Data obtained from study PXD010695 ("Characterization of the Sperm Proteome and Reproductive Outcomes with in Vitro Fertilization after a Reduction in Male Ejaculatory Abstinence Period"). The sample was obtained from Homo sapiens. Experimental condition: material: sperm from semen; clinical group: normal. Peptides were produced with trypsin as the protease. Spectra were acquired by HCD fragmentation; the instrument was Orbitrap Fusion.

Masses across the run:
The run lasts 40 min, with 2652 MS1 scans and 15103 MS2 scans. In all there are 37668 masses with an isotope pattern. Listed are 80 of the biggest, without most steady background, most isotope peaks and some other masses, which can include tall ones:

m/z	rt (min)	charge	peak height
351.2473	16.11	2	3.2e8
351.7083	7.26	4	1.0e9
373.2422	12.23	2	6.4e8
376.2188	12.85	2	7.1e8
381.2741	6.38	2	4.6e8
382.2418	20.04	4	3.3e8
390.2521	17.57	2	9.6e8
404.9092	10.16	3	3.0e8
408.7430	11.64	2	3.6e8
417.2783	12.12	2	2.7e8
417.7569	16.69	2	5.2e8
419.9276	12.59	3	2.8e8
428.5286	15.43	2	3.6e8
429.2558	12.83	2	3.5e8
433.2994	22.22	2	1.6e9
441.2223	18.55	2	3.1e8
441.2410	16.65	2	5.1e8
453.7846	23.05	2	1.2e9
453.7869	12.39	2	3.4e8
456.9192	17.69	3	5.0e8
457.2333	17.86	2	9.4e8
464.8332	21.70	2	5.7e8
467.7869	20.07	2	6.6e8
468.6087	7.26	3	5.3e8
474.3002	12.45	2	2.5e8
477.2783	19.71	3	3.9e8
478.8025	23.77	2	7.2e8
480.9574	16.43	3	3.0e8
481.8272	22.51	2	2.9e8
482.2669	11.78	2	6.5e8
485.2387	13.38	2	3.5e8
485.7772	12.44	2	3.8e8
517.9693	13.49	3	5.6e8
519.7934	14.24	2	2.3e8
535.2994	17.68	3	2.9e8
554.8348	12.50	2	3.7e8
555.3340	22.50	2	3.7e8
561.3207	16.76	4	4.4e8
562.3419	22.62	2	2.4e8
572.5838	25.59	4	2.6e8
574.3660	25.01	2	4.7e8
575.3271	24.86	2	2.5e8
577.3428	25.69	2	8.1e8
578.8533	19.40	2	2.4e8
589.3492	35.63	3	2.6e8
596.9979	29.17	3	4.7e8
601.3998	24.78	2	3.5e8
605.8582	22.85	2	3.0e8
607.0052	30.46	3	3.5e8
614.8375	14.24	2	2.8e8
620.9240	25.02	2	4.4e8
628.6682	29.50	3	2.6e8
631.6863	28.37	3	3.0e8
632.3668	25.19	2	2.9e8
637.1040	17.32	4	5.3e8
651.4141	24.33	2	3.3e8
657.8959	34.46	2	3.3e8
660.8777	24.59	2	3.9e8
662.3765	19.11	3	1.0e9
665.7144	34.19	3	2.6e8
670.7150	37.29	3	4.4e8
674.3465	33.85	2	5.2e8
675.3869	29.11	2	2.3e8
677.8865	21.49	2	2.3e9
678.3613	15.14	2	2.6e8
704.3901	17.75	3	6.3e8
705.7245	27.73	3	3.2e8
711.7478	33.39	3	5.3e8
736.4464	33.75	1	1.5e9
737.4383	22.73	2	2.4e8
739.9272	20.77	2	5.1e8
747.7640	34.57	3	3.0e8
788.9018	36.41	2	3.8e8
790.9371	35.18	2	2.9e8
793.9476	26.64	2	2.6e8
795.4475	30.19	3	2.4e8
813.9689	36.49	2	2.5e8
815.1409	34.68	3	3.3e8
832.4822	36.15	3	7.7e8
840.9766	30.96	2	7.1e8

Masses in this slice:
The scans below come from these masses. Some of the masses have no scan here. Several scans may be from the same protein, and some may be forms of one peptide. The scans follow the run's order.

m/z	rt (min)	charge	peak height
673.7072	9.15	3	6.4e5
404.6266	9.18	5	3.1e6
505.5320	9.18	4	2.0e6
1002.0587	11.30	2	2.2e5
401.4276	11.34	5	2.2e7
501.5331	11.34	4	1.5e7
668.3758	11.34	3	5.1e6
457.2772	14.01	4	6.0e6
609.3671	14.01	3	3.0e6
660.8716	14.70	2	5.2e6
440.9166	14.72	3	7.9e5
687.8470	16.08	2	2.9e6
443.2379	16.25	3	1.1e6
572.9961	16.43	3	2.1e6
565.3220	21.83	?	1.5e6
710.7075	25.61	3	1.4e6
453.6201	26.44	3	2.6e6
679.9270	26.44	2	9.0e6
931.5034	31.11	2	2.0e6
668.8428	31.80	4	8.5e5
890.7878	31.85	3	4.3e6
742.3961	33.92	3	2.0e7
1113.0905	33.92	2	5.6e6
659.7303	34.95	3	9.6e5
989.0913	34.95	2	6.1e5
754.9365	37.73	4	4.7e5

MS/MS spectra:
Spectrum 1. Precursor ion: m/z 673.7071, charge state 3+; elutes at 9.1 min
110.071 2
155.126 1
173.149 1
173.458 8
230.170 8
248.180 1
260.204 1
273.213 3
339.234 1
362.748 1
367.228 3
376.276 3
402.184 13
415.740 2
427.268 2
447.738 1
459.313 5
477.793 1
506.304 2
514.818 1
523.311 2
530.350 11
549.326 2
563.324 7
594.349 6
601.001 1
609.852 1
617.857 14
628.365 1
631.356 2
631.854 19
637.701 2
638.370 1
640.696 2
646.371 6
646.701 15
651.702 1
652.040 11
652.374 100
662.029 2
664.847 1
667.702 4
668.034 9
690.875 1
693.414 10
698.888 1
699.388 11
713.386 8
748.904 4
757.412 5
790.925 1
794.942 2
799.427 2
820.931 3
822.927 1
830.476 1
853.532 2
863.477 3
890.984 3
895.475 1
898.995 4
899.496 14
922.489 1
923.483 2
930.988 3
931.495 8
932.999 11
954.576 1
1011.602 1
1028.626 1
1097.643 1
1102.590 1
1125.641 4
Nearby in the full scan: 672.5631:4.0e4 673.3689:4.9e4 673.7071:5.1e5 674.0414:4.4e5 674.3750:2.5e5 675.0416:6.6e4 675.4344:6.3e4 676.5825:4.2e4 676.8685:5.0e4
Fragment assignments:
110.071	immonium H
230.170	whole tag
339.234	a1
362.748	b2^2
367.228	b1
376.276	y1
415.740	y5-CH4SO^2
427.268	b3^2
447.738	y5^2
459.313	y2-CH4SO
477.793	b4^2
506.304	b5^2
523.311	y2
530.350	y3-CH4SO
563.324	b6^2
594.349	y3
631.854	b7^2
652.374	parent-CH4SO^3
667.702	parent-H2O^3
668.034	parent-NH3^3
693.414	y4-CH4SO
713.386	b8^2
748.904	b9^2
757.412	y4
830.476	y5-CH4SO
853.532	b3
954.576	b4
1011.602	b5
1097.643	a6
1102.590	y8-CH4SO
1125.641	b6
Rank 1: (tmt)-HK(tmt)ETGNHYAM(ox)K(tmt) - 0.99
Protein: cAMP-dependent protein kinase catalytic subunit alpha (PRKACA, P17612)

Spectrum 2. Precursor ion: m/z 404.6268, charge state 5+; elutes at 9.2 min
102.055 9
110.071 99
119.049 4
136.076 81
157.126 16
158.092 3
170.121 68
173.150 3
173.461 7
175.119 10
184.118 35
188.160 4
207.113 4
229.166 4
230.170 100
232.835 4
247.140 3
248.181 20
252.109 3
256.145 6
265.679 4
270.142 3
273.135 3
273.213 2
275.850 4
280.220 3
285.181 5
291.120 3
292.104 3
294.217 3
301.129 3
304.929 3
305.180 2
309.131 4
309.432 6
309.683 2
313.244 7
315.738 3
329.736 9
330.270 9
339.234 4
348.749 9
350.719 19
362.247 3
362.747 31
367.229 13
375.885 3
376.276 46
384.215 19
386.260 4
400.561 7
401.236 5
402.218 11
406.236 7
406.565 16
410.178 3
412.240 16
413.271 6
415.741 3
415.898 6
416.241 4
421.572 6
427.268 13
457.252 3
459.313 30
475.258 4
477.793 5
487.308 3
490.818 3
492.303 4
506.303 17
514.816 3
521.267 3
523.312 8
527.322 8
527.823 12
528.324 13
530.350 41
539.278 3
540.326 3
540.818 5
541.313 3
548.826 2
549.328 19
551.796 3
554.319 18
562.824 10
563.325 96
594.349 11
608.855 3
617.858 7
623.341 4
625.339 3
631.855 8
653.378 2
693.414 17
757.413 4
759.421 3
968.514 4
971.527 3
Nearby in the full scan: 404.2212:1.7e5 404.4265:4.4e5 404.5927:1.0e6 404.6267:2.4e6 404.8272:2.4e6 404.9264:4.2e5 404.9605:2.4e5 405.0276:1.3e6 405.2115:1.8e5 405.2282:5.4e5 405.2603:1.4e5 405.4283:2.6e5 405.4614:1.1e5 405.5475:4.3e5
Same neutral mass as scan 1, in a different charge state and at about the same time. Recurring here: that scan's b4^2, b5^2, b6^2, b7^2, y1, y2, y3 and y4.
Fragment assignments:
102.055	immonium E
110.071	immonium H
136.076	immonium Y
184.118	b1^2
230.170	whole tag
252.109	internal NH
273.135	internal HY-CO
285.181	b3^3
301.129	internal HY
309.131	internal GNH
339.234	a1
362.747	b2^2
367.229	b1
375.885	b6^3
376.276	y1
410.178	internal TGNH
421.572	b7^3
427.268	b3^2
459.313	y2-CH4SO
477.793	b4^2
487.308	internal K(tmt)E
506.303	b5^2
523.312	y2
530.350	y3-CH4SO
554.319	b6-H2O^2
563.325	b6^2
594.349	y3
623.341	b7-NH3^2
631.855	b7^2
693.414	y4-CH4SO
757.413	y4
Rank 1: (tmt)-HK(tmt)ETGNHYAM(ox)K(tmt) - 0.99
Protein: cAMP-dependent protein kinase catalytic subunit alpha (PRKACA, P17612)

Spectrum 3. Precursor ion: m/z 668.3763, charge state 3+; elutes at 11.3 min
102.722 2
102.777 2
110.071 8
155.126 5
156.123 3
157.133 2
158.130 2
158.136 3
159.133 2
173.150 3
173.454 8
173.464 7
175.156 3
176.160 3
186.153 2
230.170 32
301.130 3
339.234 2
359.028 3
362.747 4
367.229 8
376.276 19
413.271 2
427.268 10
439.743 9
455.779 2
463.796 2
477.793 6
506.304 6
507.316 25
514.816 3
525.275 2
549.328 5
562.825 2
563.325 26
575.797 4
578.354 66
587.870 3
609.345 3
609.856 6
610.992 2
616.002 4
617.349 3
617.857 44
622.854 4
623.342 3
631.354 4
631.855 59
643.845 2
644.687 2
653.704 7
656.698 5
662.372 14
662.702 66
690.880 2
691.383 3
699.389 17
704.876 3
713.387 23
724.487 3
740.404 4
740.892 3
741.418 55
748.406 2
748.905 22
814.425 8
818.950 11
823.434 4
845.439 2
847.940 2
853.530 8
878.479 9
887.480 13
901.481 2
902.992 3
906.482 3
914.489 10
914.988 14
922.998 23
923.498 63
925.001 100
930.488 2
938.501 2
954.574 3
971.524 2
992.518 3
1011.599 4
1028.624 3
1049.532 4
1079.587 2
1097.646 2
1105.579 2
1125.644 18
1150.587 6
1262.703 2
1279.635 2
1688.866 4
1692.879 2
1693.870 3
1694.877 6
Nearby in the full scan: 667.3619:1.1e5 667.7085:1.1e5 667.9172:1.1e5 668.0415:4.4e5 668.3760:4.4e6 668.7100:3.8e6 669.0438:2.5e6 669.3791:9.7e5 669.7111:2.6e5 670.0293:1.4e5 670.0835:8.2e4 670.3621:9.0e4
Against scan 2, this peptide measures about 15.99 Da lighter. Recurring here: that scan's b1, b2^2, b3^2, b4^2, b5^2, b6^2, b7^2 and y1. Moved by the same mass: that scan's y2 to 507.316, y3 to 578.354, y4 to 741.418.
Fragment assignments:
110.071	immonium H
230.170	whole tag
301.130	internal HY
339.234	a1
362.747	b2^2
367.229	b1
376.276	y1
427.268	b3^2
439.743	y5^2
477.793	b4^2
506.304	b5^2
507.316	y2
525.275	y7^2
563.325	b6^2
575.797	y8^2
578.354	y3
622.854	b7-H2O^2
623.342	b7-NH3^2
631.855	b7^2
662.372	parent-H2O^3
662.702	parent-NH3^3
704.876	b8-NH3^2
713.387	b8^2
724.487	b2
741.418	y4
748.905	b9^2
814.425	b10^2
818.950	y10^2
853.530	b3
878.479	y5
954.574	b4
992.518	y6
1011.599	b5
1049.532	y7
1097.646	a6
1125.644	b6
1150.587	y8
1262.703	b7
1279.635	y9
Rank 1: (tmt)-HK(tmt)ETGNHYAMK(tmt) - 0.99
Protein: cAMP-dependent protein kinase catalytic subunit alpha (PRKACA, P17612)

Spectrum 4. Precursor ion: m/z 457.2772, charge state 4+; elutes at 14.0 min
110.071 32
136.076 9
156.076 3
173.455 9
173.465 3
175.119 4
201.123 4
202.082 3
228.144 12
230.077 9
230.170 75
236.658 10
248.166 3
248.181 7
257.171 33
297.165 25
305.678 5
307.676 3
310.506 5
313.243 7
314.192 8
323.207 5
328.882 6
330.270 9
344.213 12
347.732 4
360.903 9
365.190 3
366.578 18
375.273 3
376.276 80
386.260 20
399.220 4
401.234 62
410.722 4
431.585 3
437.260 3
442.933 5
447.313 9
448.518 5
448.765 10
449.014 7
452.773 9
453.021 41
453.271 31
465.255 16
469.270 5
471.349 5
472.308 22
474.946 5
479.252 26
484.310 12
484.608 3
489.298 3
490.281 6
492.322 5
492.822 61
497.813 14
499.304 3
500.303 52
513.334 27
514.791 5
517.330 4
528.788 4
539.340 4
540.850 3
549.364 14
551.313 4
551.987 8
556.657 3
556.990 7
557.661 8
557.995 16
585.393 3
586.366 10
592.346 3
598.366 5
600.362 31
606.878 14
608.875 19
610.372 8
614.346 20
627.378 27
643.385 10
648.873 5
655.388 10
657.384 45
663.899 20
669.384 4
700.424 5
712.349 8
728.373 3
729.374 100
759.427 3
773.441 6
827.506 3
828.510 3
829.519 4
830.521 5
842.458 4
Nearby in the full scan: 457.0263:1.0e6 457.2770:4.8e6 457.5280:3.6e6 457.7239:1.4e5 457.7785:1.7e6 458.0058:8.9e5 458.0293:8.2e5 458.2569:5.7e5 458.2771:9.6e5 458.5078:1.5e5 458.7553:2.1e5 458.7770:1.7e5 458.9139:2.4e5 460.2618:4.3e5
Fragment assignments:
110.071	immonium H
202.082	internal ND-CO
230.077	internal ND
230.170	whole tag
257.171	y2^2
305.678	y3-NH3^2
314.192	y3^2
328.882	y4^3
344.213	b1
366.578	y5^3
376.276	y1
401.234	b2
442.933	y7^3
452.773	parent-H2O^4
453.021	parent-NH3^4
453.271	parent-NH3^4 iso1
471.349	internal IK(tmt)
472.308	a3
484.310	y4-NH3^2
492.822	y4^2
500.303	b3
513.334	y2
540.850	y5-NH3^2
549.364	y5^2
585.393	internal IK(tmt)N
598.366	y6-NH3^2
600.362	b7^2
606.878	y6^2
614.346	b4
627.378	y3
648.873	b8-NH3^2
655.388	y7-NH3^2
657.384	b8^2
663.899	y7^2
700.424	internal NDIK(tmt)
712.349	b5-NH3
729.374	b5
842.458	b6
Rank 1: (tmt)-NGVNDIK(tmt)NHK(tmt) - 0.99
Protein: cAMP-dependent protein kinase catalytic subunit alpha (PRKACA, P17612)

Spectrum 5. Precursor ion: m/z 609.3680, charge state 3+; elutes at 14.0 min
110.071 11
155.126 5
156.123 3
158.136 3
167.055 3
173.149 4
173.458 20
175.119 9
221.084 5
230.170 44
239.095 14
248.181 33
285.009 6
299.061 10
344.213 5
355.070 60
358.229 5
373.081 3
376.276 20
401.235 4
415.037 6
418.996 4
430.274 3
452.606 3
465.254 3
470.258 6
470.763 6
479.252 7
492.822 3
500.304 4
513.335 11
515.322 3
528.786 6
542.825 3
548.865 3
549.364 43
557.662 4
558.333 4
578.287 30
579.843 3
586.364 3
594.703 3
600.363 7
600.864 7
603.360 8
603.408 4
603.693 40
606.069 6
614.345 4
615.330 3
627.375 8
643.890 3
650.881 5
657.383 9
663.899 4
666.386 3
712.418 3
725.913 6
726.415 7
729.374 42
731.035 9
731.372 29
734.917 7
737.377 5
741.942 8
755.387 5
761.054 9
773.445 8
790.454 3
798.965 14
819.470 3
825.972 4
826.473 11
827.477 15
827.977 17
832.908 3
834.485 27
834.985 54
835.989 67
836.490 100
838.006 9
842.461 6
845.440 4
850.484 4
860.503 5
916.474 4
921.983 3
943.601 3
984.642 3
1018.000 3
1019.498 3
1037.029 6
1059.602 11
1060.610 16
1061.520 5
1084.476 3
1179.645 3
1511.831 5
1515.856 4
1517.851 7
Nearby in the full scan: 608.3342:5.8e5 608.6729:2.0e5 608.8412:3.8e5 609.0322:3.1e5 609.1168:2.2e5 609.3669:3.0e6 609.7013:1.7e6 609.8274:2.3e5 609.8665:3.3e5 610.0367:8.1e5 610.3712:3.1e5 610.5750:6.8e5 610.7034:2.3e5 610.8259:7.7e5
Same neutral mass as scan 4, in a different charge state and at about the same time. The peaks in common include scan 4's b7^2, b8^2, y1, y2, y3, y4^2, y5^2 and y7^2.
Fragment assignments:
110.071	immonium H
230.170	whole tag
344.213	b1
376.276	y1
401.235	b2
492.822	y4^2
500.304	b3
513.335	y2
549.364	y5^2
600.363	b7^2
600.864	b7^2 iso1
603.360	parent-H2O^3
603.693	parent-NH3^3
614.345	b4
627.375	y3
657.383	b8^2
663.899	y7^2
725.913	b9^2
726.415	b9^2 iso1
729.374	b5
741.942	y9^2
842.461	b6
984.642	y4
Rank 1: (tmt)-NGVNDIK(tmt)NHK(tmt) - 0.99
Protein: cAMP-dependent protein kinase catalytic subunit alpha (PRKACA, P17612)

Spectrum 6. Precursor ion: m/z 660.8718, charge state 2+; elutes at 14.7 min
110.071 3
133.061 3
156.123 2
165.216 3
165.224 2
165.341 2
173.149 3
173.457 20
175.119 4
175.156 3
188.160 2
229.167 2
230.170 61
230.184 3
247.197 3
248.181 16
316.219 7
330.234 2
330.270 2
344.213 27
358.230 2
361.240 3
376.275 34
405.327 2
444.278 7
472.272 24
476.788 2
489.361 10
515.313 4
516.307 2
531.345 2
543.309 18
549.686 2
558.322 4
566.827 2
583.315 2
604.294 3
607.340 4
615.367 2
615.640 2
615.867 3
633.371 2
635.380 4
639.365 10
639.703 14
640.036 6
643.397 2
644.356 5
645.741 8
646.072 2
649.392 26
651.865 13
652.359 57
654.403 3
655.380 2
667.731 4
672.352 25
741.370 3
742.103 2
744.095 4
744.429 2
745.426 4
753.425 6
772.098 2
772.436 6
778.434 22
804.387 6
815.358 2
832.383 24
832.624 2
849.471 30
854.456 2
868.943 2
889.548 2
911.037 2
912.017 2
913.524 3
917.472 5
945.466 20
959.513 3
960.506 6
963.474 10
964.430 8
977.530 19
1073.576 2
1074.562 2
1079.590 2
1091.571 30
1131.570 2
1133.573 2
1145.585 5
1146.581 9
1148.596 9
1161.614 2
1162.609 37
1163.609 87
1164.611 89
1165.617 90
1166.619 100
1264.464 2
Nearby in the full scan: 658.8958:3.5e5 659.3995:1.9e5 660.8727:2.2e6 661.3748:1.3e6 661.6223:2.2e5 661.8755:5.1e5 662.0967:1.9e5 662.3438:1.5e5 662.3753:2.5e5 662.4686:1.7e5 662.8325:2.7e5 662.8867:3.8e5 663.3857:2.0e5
Fragment assignments:
230.170	whole tag
316.219	a1
344.213	b1
376.275	y1
444.278	a2
472.272	b2
489.361	y2
515.313	a3
543.309	b3
644.356	a4
649.392	y3
651.865	parent-H2O^2
652.359	parent-NH3^2
672.352	b4
778.434	y4
804.387	a5
815.358	b5-NH3
832.383	b5
849.471	y5
917.472	a6
945.466	b6
959.513	y6-H2O
960.506	y6-NH3
977.530	y6
Rank 1: (tmt)-NQAEC(cam)IK(tmt) - 0.99
Protein: Cilia- and flagella-associated protein 70 (CFAP70, Q5T0N1)

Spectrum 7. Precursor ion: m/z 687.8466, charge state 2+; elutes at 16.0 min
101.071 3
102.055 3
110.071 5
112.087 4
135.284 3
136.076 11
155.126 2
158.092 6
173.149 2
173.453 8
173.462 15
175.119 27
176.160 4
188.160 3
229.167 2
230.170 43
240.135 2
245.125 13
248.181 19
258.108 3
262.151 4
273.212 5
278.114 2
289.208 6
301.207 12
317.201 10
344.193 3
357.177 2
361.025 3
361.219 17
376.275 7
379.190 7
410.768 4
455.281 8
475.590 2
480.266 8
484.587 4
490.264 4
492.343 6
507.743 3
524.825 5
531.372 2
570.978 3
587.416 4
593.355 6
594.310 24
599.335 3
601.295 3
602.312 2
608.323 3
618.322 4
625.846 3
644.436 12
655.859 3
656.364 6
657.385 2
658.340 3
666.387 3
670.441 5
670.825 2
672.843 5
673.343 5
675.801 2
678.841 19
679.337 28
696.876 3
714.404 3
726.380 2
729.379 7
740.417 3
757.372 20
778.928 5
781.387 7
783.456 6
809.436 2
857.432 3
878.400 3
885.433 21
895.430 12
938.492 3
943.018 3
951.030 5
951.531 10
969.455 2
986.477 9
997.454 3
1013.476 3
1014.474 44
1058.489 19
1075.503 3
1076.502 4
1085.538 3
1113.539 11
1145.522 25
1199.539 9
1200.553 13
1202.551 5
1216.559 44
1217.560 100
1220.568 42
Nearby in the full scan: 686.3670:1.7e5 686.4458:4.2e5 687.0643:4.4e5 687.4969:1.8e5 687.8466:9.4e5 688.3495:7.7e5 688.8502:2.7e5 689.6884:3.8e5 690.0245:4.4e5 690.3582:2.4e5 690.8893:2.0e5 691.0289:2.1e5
Fragment assignments:
101.071	immonium Q
102.055	immonium E
112.087	immonium R-NH3
136.076	immonium Y
158.092	y1-NH3
175.119	y1
230.170	whole tag
245.125	y2-NH3
262.151	y2
289.208	a1
317.201	b1
344.193	y3-NH3
357.177	internal QEV
361.219	y3
480.266	b2
490.264	y4
594.310	b3
601.295	y5-NH3
618.322	y5
678.841	parent-H2O^2
679.337	parent-NH3^2
729.379	a4
757.372	b4
781.387	y6
857.432	a5
878.400	y7-NH3
885.433	b5
895.430	y7
986.477	a6
997.454	b6-NH3
1014.474	b6
1058.489	y8
1113.539	b7
Rank 1: (tmt)-SYNYQEVSR - 0.99
Protein: SID1 transmembrane family member 1 (SIDT1, Q9NXL6)

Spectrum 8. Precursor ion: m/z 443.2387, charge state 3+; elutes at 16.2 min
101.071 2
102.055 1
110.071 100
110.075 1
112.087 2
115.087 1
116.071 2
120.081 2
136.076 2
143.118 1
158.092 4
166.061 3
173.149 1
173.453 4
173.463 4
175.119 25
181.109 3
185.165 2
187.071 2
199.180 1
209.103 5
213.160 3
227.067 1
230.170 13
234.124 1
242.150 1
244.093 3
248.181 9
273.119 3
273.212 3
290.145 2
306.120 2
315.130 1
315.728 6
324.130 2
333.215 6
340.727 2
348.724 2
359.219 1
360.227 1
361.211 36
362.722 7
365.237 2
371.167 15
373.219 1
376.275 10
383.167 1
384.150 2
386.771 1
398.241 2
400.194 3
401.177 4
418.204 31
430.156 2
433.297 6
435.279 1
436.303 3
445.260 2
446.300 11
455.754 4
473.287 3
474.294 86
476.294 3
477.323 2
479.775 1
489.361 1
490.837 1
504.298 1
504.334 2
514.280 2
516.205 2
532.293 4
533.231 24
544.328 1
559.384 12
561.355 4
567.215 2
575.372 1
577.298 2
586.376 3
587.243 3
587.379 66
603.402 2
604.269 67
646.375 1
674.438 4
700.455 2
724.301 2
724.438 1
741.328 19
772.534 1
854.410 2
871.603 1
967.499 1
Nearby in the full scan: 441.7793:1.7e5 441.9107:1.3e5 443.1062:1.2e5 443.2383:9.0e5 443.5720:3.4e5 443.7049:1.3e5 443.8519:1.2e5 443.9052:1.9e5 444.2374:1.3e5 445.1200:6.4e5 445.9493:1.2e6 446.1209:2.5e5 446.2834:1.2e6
Fragment assignments:
101.071	immonium Q
110.071	immonium H
112.087	immonium R-NH3
158.092	y1-NH3
175.119	y1
181.109	internal HA-CO
187.071	internal AD
209.103	internal HA
230.170	whole tag
244.093	internal DQ
273.119	y2-NH3
290.145	y2
315.130	internal ADQ
324.130	internal HAD
333.215	a1
361.211	b1
362.722	b4^2
371.167	y6^2
398.241	b5^2
400.194	y3-H2O
401.177	y3-NH3
418.204	y3
430.156	internal ADQD
446.300	a2
455.754	b6^2
474.294	b2
516.205	y4-NH3
533.231	y4
559.384	a3
577.298	b8^2
587.243	y5-NH3
587.379	b3
604.269	y5
724.301	y6-NH3
724.438	b4
741.328	y6
854.410	y7
967.499	y8
Rank 1: (tmt)-MLIHADQDR - 0.99
Protein: Coatomer subunit beta (COPB1, P53618)

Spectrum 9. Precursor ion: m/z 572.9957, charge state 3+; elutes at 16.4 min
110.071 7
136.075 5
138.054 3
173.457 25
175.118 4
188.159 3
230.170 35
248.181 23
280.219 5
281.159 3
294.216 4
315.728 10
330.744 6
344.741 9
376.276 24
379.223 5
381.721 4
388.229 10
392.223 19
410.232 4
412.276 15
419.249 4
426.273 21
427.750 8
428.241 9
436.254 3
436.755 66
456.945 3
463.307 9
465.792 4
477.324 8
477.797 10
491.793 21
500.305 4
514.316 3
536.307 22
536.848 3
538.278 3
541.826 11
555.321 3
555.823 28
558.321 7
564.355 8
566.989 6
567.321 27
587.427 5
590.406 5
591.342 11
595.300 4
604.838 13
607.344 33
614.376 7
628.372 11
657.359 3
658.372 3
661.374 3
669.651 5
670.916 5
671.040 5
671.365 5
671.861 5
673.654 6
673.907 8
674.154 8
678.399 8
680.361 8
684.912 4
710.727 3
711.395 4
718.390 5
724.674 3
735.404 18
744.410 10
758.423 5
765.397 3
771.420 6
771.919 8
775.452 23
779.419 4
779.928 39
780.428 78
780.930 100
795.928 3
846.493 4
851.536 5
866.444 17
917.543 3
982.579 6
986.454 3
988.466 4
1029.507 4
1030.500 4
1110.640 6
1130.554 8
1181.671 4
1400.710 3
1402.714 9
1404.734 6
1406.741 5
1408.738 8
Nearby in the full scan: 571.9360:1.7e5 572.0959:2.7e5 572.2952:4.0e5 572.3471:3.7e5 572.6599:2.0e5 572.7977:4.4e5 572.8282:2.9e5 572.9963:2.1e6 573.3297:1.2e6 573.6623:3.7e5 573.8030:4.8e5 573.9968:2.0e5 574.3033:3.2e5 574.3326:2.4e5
Fragment assignments:
136.075	immonium Y
230.170	whole tag
294.216	b1^2
344.741	b2^2
376.276	y1
426.273	b3^2
491.793	b4^2
536.307	y2
555.823	b5^2
566.989	parent-H2O^3
567.321	parent-NH3^3
587.427	b1
591.342	b6^2
607.344	y3
735.404	y4
851.536	b3
866.444	y5
982.579	b4
1029.507	y6
1110.640	b5
1130.554	y7
1181.671	b6
Rank 1: (tmt)-K(tmt)TYMQAC(cam)K(tmt) - 0.99
Protein: Cilia- and flagella-associated protein 70 (CFAP70, Q5T0N1)

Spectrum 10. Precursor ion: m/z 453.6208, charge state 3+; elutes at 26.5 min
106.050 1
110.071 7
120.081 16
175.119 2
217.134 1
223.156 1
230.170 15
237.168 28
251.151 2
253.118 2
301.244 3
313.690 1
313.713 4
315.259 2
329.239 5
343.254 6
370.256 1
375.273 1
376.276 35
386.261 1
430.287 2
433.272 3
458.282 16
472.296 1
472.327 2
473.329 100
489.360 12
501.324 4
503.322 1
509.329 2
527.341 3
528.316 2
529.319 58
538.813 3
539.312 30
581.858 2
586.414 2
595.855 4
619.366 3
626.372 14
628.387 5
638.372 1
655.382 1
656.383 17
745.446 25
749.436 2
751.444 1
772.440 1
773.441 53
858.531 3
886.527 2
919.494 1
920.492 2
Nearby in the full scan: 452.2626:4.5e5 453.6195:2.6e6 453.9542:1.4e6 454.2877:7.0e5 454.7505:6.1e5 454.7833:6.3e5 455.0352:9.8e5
Fragment assignments:
120.081	immonium F
230.170	whole tag
237.168	y2^2
301.244	a1
329.239	b1
376.276	y1
430.287	a2
458.282	b2
473.329	y2
501.324	a3
529.319	b3
586.414	y3
626.372	b4
745.446	a5
773.441	b5
858.531	a6
886.527	b6
Rank 1: (tmt)-VEAPFIPK(tmt) - 0.99
Protein: cAMP-dependent protein kinase catalytic subunit alpha (PRKACA, P17612) (or a close relative)

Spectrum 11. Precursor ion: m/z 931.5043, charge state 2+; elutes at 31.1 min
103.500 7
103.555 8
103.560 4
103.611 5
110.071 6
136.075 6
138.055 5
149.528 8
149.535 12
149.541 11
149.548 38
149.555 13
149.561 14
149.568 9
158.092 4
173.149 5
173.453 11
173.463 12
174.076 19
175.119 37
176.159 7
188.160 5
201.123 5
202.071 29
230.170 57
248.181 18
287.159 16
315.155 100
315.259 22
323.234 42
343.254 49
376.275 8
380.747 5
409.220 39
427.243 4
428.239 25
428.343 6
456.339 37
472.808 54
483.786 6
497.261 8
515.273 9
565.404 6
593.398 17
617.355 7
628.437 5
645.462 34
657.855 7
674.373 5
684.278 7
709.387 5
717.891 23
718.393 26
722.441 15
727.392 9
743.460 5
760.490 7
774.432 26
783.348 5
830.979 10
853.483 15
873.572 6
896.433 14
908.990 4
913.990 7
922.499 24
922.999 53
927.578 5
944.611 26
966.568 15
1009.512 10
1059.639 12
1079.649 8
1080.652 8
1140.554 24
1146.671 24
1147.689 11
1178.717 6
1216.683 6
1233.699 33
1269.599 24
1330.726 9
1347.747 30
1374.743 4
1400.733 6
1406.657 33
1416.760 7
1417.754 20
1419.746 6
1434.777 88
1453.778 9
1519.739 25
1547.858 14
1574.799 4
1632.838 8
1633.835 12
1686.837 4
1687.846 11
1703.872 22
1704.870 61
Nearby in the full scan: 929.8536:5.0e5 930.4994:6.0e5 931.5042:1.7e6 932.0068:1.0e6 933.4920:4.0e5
Fragment assignments:
110.071	immonium H
136.075	immonium Y
158.092	y1-NH3
175.119	y1
230.170	whole tag
315.259	a1
343.254	b1
409.220	y3
428.343	a2
456.339	b2
483.786	b6^2
565.404	a3
593.398	b3
684.278	y5
718.393	b10-H2O^2
722.441	b4
727.392	b10^2
783.348	y6
853.483	b5
896.433	y7
922.499	parent-H2O^2
922.999	parent-H2O^2 iso1
966.568	b6
1009.512	y8
1079.649	b7
1080.652	b7 iso1
1140.554	y9
1178.717	b8
1269.599	y10
1406.657	y11
1453.778	b10
1519.739	y12
Rank 1: (tmt)-LLHEMILVC(cam)DAYR - 0.90
Protein: Coatomer subunit beta (COPB1, P53618)

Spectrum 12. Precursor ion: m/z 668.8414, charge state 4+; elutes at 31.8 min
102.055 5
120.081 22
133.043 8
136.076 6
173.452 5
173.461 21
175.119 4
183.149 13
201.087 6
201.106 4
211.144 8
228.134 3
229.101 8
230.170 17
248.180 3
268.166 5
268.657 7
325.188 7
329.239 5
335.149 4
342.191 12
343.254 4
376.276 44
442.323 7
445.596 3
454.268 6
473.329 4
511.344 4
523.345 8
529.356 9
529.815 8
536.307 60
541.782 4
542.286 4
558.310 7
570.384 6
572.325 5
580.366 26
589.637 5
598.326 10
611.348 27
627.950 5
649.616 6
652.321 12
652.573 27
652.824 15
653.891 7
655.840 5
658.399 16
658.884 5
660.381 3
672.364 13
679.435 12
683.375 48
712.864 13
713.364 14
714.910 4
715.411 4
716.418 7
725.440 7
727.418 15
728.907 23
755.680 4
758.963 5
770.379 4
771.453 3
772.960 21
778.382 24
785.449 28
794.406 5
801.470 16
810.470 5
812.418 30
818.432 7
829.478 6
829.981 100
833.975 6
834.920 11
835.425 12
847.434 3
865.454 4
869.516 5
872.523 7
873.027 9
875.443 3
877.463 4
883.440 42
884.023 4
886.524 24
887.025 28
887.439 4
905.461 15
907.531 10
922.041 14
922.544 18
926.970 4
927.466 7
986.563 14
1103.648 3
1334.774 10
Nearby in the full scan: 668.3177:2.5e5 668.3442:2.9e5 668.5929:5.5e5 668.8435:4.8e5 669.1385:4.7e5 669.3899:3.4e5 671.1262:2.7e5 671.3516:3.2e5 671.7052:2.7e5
Fragment assignments:
102.055	immonium E
120.081	immonium F
133.043	immonium C(cam)
175.119	y1
230.170	whole tag
329.239	b1
335.149	y2
442.323	b2
511.344	b3-H2O
529.356	b3
541.782	y6^2
542.286	y6^2 iso1
598.326	y7^2
655.840	y8^2
658.399	b4
712.864	y9^2
713.364	y9^2 iso1
778.382	y10^2
818.432	b5
834.920	y11^2
835.425	y11^2 iso1
877.463	a6
883.440	y12^2
887.439	b6-H2O
905.461	b6
926.970	y13^2
927.466	y13^2 iso1
Rank 1: (tmt)-VLSEC(cam)SPLMNDIFNK(tmt)EC(cam)R as its M+2 isotope - 0.99
Protein: Coatomer subunit beta (COPB1, P53618)

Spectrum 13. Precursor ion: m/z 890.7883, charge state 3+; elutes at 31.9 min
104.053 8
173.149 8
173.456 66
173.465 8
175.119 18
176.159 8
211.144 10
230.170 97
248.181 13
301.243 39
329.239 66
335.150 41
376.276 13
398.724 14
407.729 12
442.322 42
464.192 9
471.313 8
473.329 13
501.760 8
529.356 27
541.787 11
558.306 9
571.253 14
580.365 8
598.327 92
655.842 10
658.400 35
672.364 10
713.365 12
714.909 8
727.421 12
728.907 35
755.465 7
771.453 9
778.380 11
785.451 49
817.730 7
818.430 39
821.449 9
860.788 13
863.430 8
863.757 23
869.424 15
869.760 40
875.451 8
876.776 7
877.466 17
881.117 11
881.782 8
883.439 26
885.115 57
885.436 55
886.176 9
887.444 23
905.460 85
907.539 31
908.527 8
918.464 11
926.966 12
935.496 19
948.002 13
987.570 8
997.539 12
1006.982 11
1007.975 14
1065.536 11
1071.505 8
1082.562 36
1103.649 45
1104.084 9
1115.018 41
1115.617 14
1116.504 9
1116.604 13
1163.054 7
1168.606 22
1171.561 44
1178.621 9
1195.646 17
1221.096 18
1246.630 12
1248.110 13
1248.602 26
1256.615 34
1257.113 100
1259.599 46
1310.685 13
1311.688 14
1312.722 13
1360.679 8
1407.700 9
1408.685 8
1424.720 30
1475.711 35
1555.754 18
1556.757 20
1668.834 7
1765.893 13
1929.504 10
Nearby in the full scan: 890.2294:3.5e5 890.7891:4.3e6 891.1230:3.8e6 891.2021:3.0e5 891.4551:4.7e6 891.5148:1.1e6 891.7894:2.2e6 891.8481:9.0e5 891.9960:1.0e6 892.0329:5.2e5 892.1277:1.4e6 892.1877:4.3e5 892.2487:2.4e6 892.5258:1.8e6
Fragment assignments:
104.053	immonium M
175.119	y1
211.144	internal PL
230.170	whole tag
301.243	a1
329.239	b1
335.150	y2
442.322	b2
464.192	y3
529.356	b3
541.787	y6^2
571.253	internal PLMND
598.327	y7^2
655.842	y8^2
658.400	b4
778.380	y10^2
818.430	b5
821.449	y4
877.466	a6
885.115	parent-NH3^3
887.444	b6-H2O
905.460	b6
918.464	y5-NH3
926.966	y13^2
935.496	y5
1006.982	y14^2
1065.536	y6-NH3
1071.505	y15^2
1082.562	y6
1104.084	b15^2
1115.018	y16^2
1163.054	y17-NH3^2
1168.606	b16^2
1171.561	y17^2
1178.621	y7-NH3
1195.646	y7
1246.630	b9
1310.685	y8
1311.688	y8 iso1
1360.679	b10
1407.700	y9-NH3
1424.720	y9
1475.711	b11
1555.754	y10
1556.757	y10 iso1
1668.834	y11
1765.893	y12
Rank 1: (tmt)-VLSEC(cam)SPLMNDIFNK(tmt)EC(cam)R - 0.99
Protein: Coatomer subunit beta (COPB1, P53618)

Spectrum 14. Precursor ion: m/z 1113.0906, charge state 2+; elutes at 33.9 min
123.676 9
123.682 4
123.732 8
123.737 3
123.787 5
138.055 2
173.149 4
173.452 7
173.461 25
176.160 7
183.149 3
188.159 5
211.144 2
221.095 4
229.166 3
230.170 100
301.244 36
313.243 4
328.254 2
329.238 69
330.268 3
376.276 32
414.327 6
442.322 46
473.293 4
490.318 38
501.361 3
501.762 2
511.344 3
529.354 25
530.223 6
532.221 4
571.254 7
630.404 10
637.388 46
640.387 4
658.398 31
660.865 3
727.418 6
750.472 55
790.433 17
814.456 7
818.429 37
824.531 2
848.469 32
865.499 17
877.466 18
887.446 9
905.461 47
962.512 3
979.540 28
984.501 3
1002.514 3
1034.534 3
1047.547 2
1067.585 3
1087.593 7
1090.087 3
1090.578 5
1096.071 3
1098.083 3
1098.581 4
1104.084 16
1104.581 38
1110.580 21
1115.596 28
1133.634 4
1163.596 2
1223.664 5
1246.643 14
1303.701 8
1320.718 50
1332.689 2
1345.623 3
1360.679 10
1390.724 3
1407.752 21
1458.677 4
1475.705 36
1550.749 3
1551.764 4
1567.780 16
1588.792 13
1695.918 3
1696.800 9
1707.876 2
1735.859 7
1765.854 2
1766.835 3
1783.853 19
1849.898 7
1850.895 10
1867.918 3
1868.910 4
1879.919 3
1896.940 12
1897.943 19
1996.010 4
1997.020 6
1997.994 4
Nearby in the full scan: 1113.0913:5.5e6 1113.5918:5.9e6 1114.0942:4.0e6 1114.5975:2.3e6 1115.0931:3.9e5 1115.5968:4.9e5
Compared with scan 13, this peptide measures about 445.18 Da lighter. Recurring here: scan 13's b2, b3, b4, b5, b6, b9, b10 and b11. Moved by the same mass: that scan's y4 to 376.276 (y1 here), y5 to 490.318 (y2 here), y6 to 637.388 (y3 here), y7 to 750.472 (y4 here), y8 to 865.499 (y5 here).
Fragment assignments:
183.149	internal PL-CO
211.144	internal PL
230.170	whole tag
301.244	a1
329.238	b1
376.276	y1
414.327	a2
442.322	b2
473.293	y2-NH3
490.318	y2
501.361	a3
511.344	b3-H2O
529.354	b3
571.254	internal PLMND
630.404	a4
637.388	y3
640.387	b4-H2O
658.398	b4
660.865	y9^2
750.472	y4
790.433	a5
818.429	b5
848.469	y5-NH3
865.499	y5
877.466	a6
887.446	b6-H2O
905.461	b6
962.512	y6-NH3
979.540	y6
984.501	b7-H2O
1002.514	b7
1104.084	parent-H2O^2
1104.581	parent-NH3^2
1110.580	y7
1115.596	b8
1223.664	y8
1246.643	b9
1303.701	y9-NH3
1320.718	y9
1332.689	a10
1360.679	b10
1390.724	y10-NH3
1407.752	y10
1458.677	b11-NH3
1475.705	b11
1550.749	y11-NH3
1551.764	y11-NH3 iso1
1567.780	y11
1588.792	b12
1735.859	b13
1765.854	y13-H2O
1766.835	y13-NH3
1783.853	y13
1849.898	b14
1850.895	b14 iso1
1879.919	y14-NH3
1896.940	y14
1897.943	y14 iso1
Rank 1: (tmt)-VLSEC(cam)SPLMNDIFNK(tmt) - 0.99
Protein: Coatomer subunit beta (COPB1, P53618)

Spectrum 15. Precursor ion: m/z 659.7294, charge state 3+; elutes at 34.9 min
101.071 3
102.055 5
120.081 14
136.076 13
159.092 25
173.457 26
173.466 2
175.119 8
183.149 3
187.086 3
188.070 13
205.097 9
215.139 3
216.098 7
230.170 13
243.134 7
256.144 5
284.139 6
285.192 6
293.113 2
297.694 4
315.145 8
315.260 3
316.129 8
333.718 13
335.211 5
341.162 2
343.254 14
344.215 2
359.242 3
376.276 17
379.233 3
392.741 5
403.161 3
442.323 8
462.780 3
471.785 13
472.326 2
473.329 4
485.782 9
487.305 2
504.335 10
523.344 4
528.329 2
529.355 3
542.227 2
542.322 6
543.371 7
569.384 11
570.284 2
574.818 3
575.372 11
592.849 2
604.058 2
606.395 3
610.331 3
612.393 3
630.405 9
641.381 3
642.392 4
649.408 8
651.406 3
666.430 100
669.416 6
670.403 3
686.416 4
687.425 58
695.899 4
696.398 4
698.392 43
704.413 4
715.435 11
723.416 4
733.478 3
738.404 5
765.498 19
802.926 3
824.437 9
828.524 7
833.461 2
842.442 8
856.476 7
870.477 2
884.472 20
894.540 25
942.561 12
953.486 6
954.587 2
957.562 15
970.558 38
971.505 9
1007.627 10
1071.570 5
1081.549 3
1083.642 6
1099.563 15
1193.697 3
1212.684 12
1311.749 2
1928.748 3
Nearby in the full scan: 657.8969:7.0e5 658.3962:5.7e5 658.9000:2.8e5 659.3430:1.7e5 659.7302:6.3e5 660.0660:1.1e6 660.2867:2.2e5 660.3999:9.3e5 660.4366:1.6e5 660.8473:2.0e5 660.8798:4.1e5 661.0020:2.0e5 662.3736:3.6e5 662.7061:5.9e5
Fragment assignments:
102.055	immonium E
159.092	immonium W
175.119	y1
215.139	internal LE-CO
230.170	whole tag
243.134	internal LE
256.144	internal PW-CO
284.139	internal PW
285.192	y5^2
315.260	a1
333.718	y6^2
341.162	internal GPW
343.254	b1
359.242	y3
379.233	internal PPIA
442.323	b2
472.326	y4
543.371	b3
612.393	b4-H2O
630.405	b4
649.408	y6-NH3
666.430	y6
669.416	b5-H2O
687.425	b5
765.498	y7
894.540	y8
942.561	a7
970.558	b7
1007.627	y9
1083.642	b8
1193.697	y10
1212.684	b9
1311.749	b10
Rank 1: (tmt)-LVTSGPWLEVPPIALR - 0.99
Protein: Tectonin beta-propeller repeat-containing protein 1 (TECPR1, Q7Z6L1)

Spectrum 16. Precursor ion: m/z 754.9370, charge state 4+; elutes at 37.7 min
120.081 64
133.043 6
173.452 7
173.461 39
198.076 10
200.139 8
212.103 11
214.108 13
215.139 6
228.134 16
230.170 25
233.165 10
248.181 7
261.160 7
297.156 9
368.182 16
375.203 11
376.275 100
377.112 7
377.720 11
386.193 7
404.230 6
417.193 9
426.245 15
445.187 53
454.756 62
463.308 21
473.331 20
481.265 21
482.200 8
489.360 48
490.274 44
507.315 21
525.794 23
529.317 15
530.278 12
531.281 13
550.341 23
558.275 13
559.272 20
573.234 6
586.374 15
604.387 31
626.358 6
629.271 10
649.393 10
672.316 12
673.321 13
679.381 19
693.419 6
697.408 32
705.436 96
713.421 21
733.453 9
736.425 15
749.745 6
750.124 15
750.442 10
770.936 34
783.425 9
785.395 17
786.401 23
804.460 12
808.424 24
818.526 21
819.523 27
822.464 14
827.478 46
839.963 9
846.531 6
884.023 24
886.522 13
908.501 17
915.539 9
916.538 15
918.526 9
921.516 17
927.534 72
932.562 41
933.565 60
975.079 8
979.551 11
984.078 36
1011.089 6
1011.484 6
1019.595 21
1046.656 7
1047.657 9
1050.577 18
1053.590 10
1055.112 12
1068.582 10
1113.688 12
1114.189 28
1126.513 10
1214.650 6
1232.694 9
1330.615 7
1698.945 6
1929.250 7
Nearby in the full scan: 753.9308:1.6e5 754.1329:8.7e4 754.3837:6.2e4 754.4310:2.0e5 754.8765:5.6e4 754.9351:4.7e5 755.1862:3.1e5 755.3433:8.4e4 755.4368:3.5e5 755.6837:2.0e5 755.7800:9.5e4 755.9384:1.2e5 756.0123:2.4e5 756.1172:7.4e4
Fragment assignments:
120.081	immonium F
212.103	internal GPG
230.170	whole tag
297.156	internal APAG
376.275	y1
463.308	y2
529.317	b3
550.341	y3
586.374	internal LDK(tmt)
679.381	y4
697.408	b5
713.421	y8^2
736.425	b6-H2O
770.936	y9^2
808.424	y5
827.478	y10^2
884.023	y11^2
908.501	b8
918.526	y12-H2O^2
921.516	y6
927.534	y12^2
975.079	b16^2
979.551	b9
984.078	y13^2
1011.089	y14-NH3^2
1019.595	y14^2
1050.577	b10
1055.112	y15^2
1068.582	y7
1232.694	b12-H2O
Rank 1: (tmt)-VEAPAGPGAALSILDK(tmt)FLEESSK(tmt) - 0.99
Protein: Cilia- and flagella-associated protein 70 (CFAP70, Q5T0N1)

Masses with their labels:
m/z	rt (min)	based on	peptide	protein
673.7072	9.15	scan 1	(tmt)-HK(tmt)ETGNHYAM(ox)K(tmt)	PRKACA
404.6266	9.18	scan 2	(tmt)-HK(tmt)ETGNHYAM(ox)K(tmt)	PRKACA
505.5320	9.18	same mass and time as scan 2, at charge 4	(tmt)-HK(tmt)ETGNHYAM(ox)K(tmt)	PRKACA
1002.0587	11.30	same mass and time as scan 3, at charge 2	(tmt)-HK(tmt)ETGNHYAMK(tmt)	PRKACA
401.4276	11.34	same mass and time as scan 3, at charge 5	(tmt)-HK(tmt)ETGNHYAMK(tmt)	PRKACA
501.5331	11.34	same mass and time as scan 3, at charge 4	(tmt)-HK(tmt)ETGNHYAMK(tmt)	PRKACA
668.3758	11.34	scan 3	(tmt)-HK(tmt)ETGNHYAMK(tmt)	PRKACA
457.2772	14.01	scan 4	(tmt)-NGVNDIK(tmt)NHK(tmt)	PRKACA
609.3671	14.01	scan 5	(tmt)-NGVNDIK(tmt)NHK(tmt)	PRKACA
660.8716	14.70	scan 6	(tmt)-NQAEC(cam)IK(tmt)	CFAP70
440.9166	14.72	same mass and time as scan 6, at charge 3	(tmt)-NQAEC(cam)IK(tmt)	CFAP70
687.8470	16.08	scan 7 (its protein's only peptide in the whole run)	(tmt)-SYNYQEVSR	SIDT1 (rests on one peptide)
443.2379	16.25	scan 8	(tmt)-MLIHADQDR	COPB1
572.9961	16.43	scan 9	(tmt)-K(tmt)TYMQAC(cam)K(tmt)	CFAP70
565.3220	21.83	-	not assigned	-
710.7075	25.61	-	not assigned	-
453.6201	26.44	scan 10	(tmt)-VEAPFIPK(tmt)	PRKACA (or a close relative)
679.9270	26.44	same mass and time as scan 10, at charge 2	(tmt)-VEAPFIPK(tmt)	PRKACA (or a close relative)
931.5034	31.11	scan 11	(tmt)-LLHEMILVC(cam)DAYR	COPB1
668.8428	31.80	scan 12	(tmt)-VLSEC(cam)SPLMNDIFNK(tmt)EC(cam)R as its M+2 isotope	COPB1
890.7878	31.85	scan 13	(tmt)-VLSEC(cam)SPLMNDIFNK(tmt)EC(cam)R	COPB1
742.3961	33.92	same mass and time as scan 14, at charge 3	(tmt)-VLSEC(cam)SPLMNDIFNK(tmt)	COPB1
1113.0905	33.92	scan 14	(tmt)-VLSEC(cam)SPLMNDIFNK(tmt)	COPB1
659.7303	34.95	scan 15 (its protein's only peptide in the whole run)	(tmt)-LVTSGPWLEVPPIALR	TECPR1 (rests on one peptide)
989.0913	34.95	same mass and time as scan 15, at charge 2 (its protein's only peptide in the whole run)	(tmt)-LVTSGPWLEVPPIALR	TECPR1 (rests on one peptide)
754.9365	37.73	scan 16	(tmt)-VEAPAGPGAALSILDK(tmt)FLEESSK(tmt)	CFAP70

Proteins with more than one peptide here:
- Scans 1, 2, 3, 4, 5 and 10: 3 peptides of cAMP-dependent protein kinase catalytic subunit alpha (PRKACA, P17612). These scans cover residues 63-73, 287-296 and 311-318 of its 351 residues. 1 of the peptides could also come from a close relative.
- Scans 6, 9 and 16: 3 peptides of Cilia- and flagella-associated protein 70 (CFAP70, Q5T0N1). These scans cover residues 270-276, 812-834 and 1021-1028 of its 1121 residues.
- Scans 8, 11, 12, 13 and 14: 4 peptides of Coatomer subunit beta (COPB1, P53618). These scans cover residues 94-106, 196-204 and 619-636 of its 953 residues.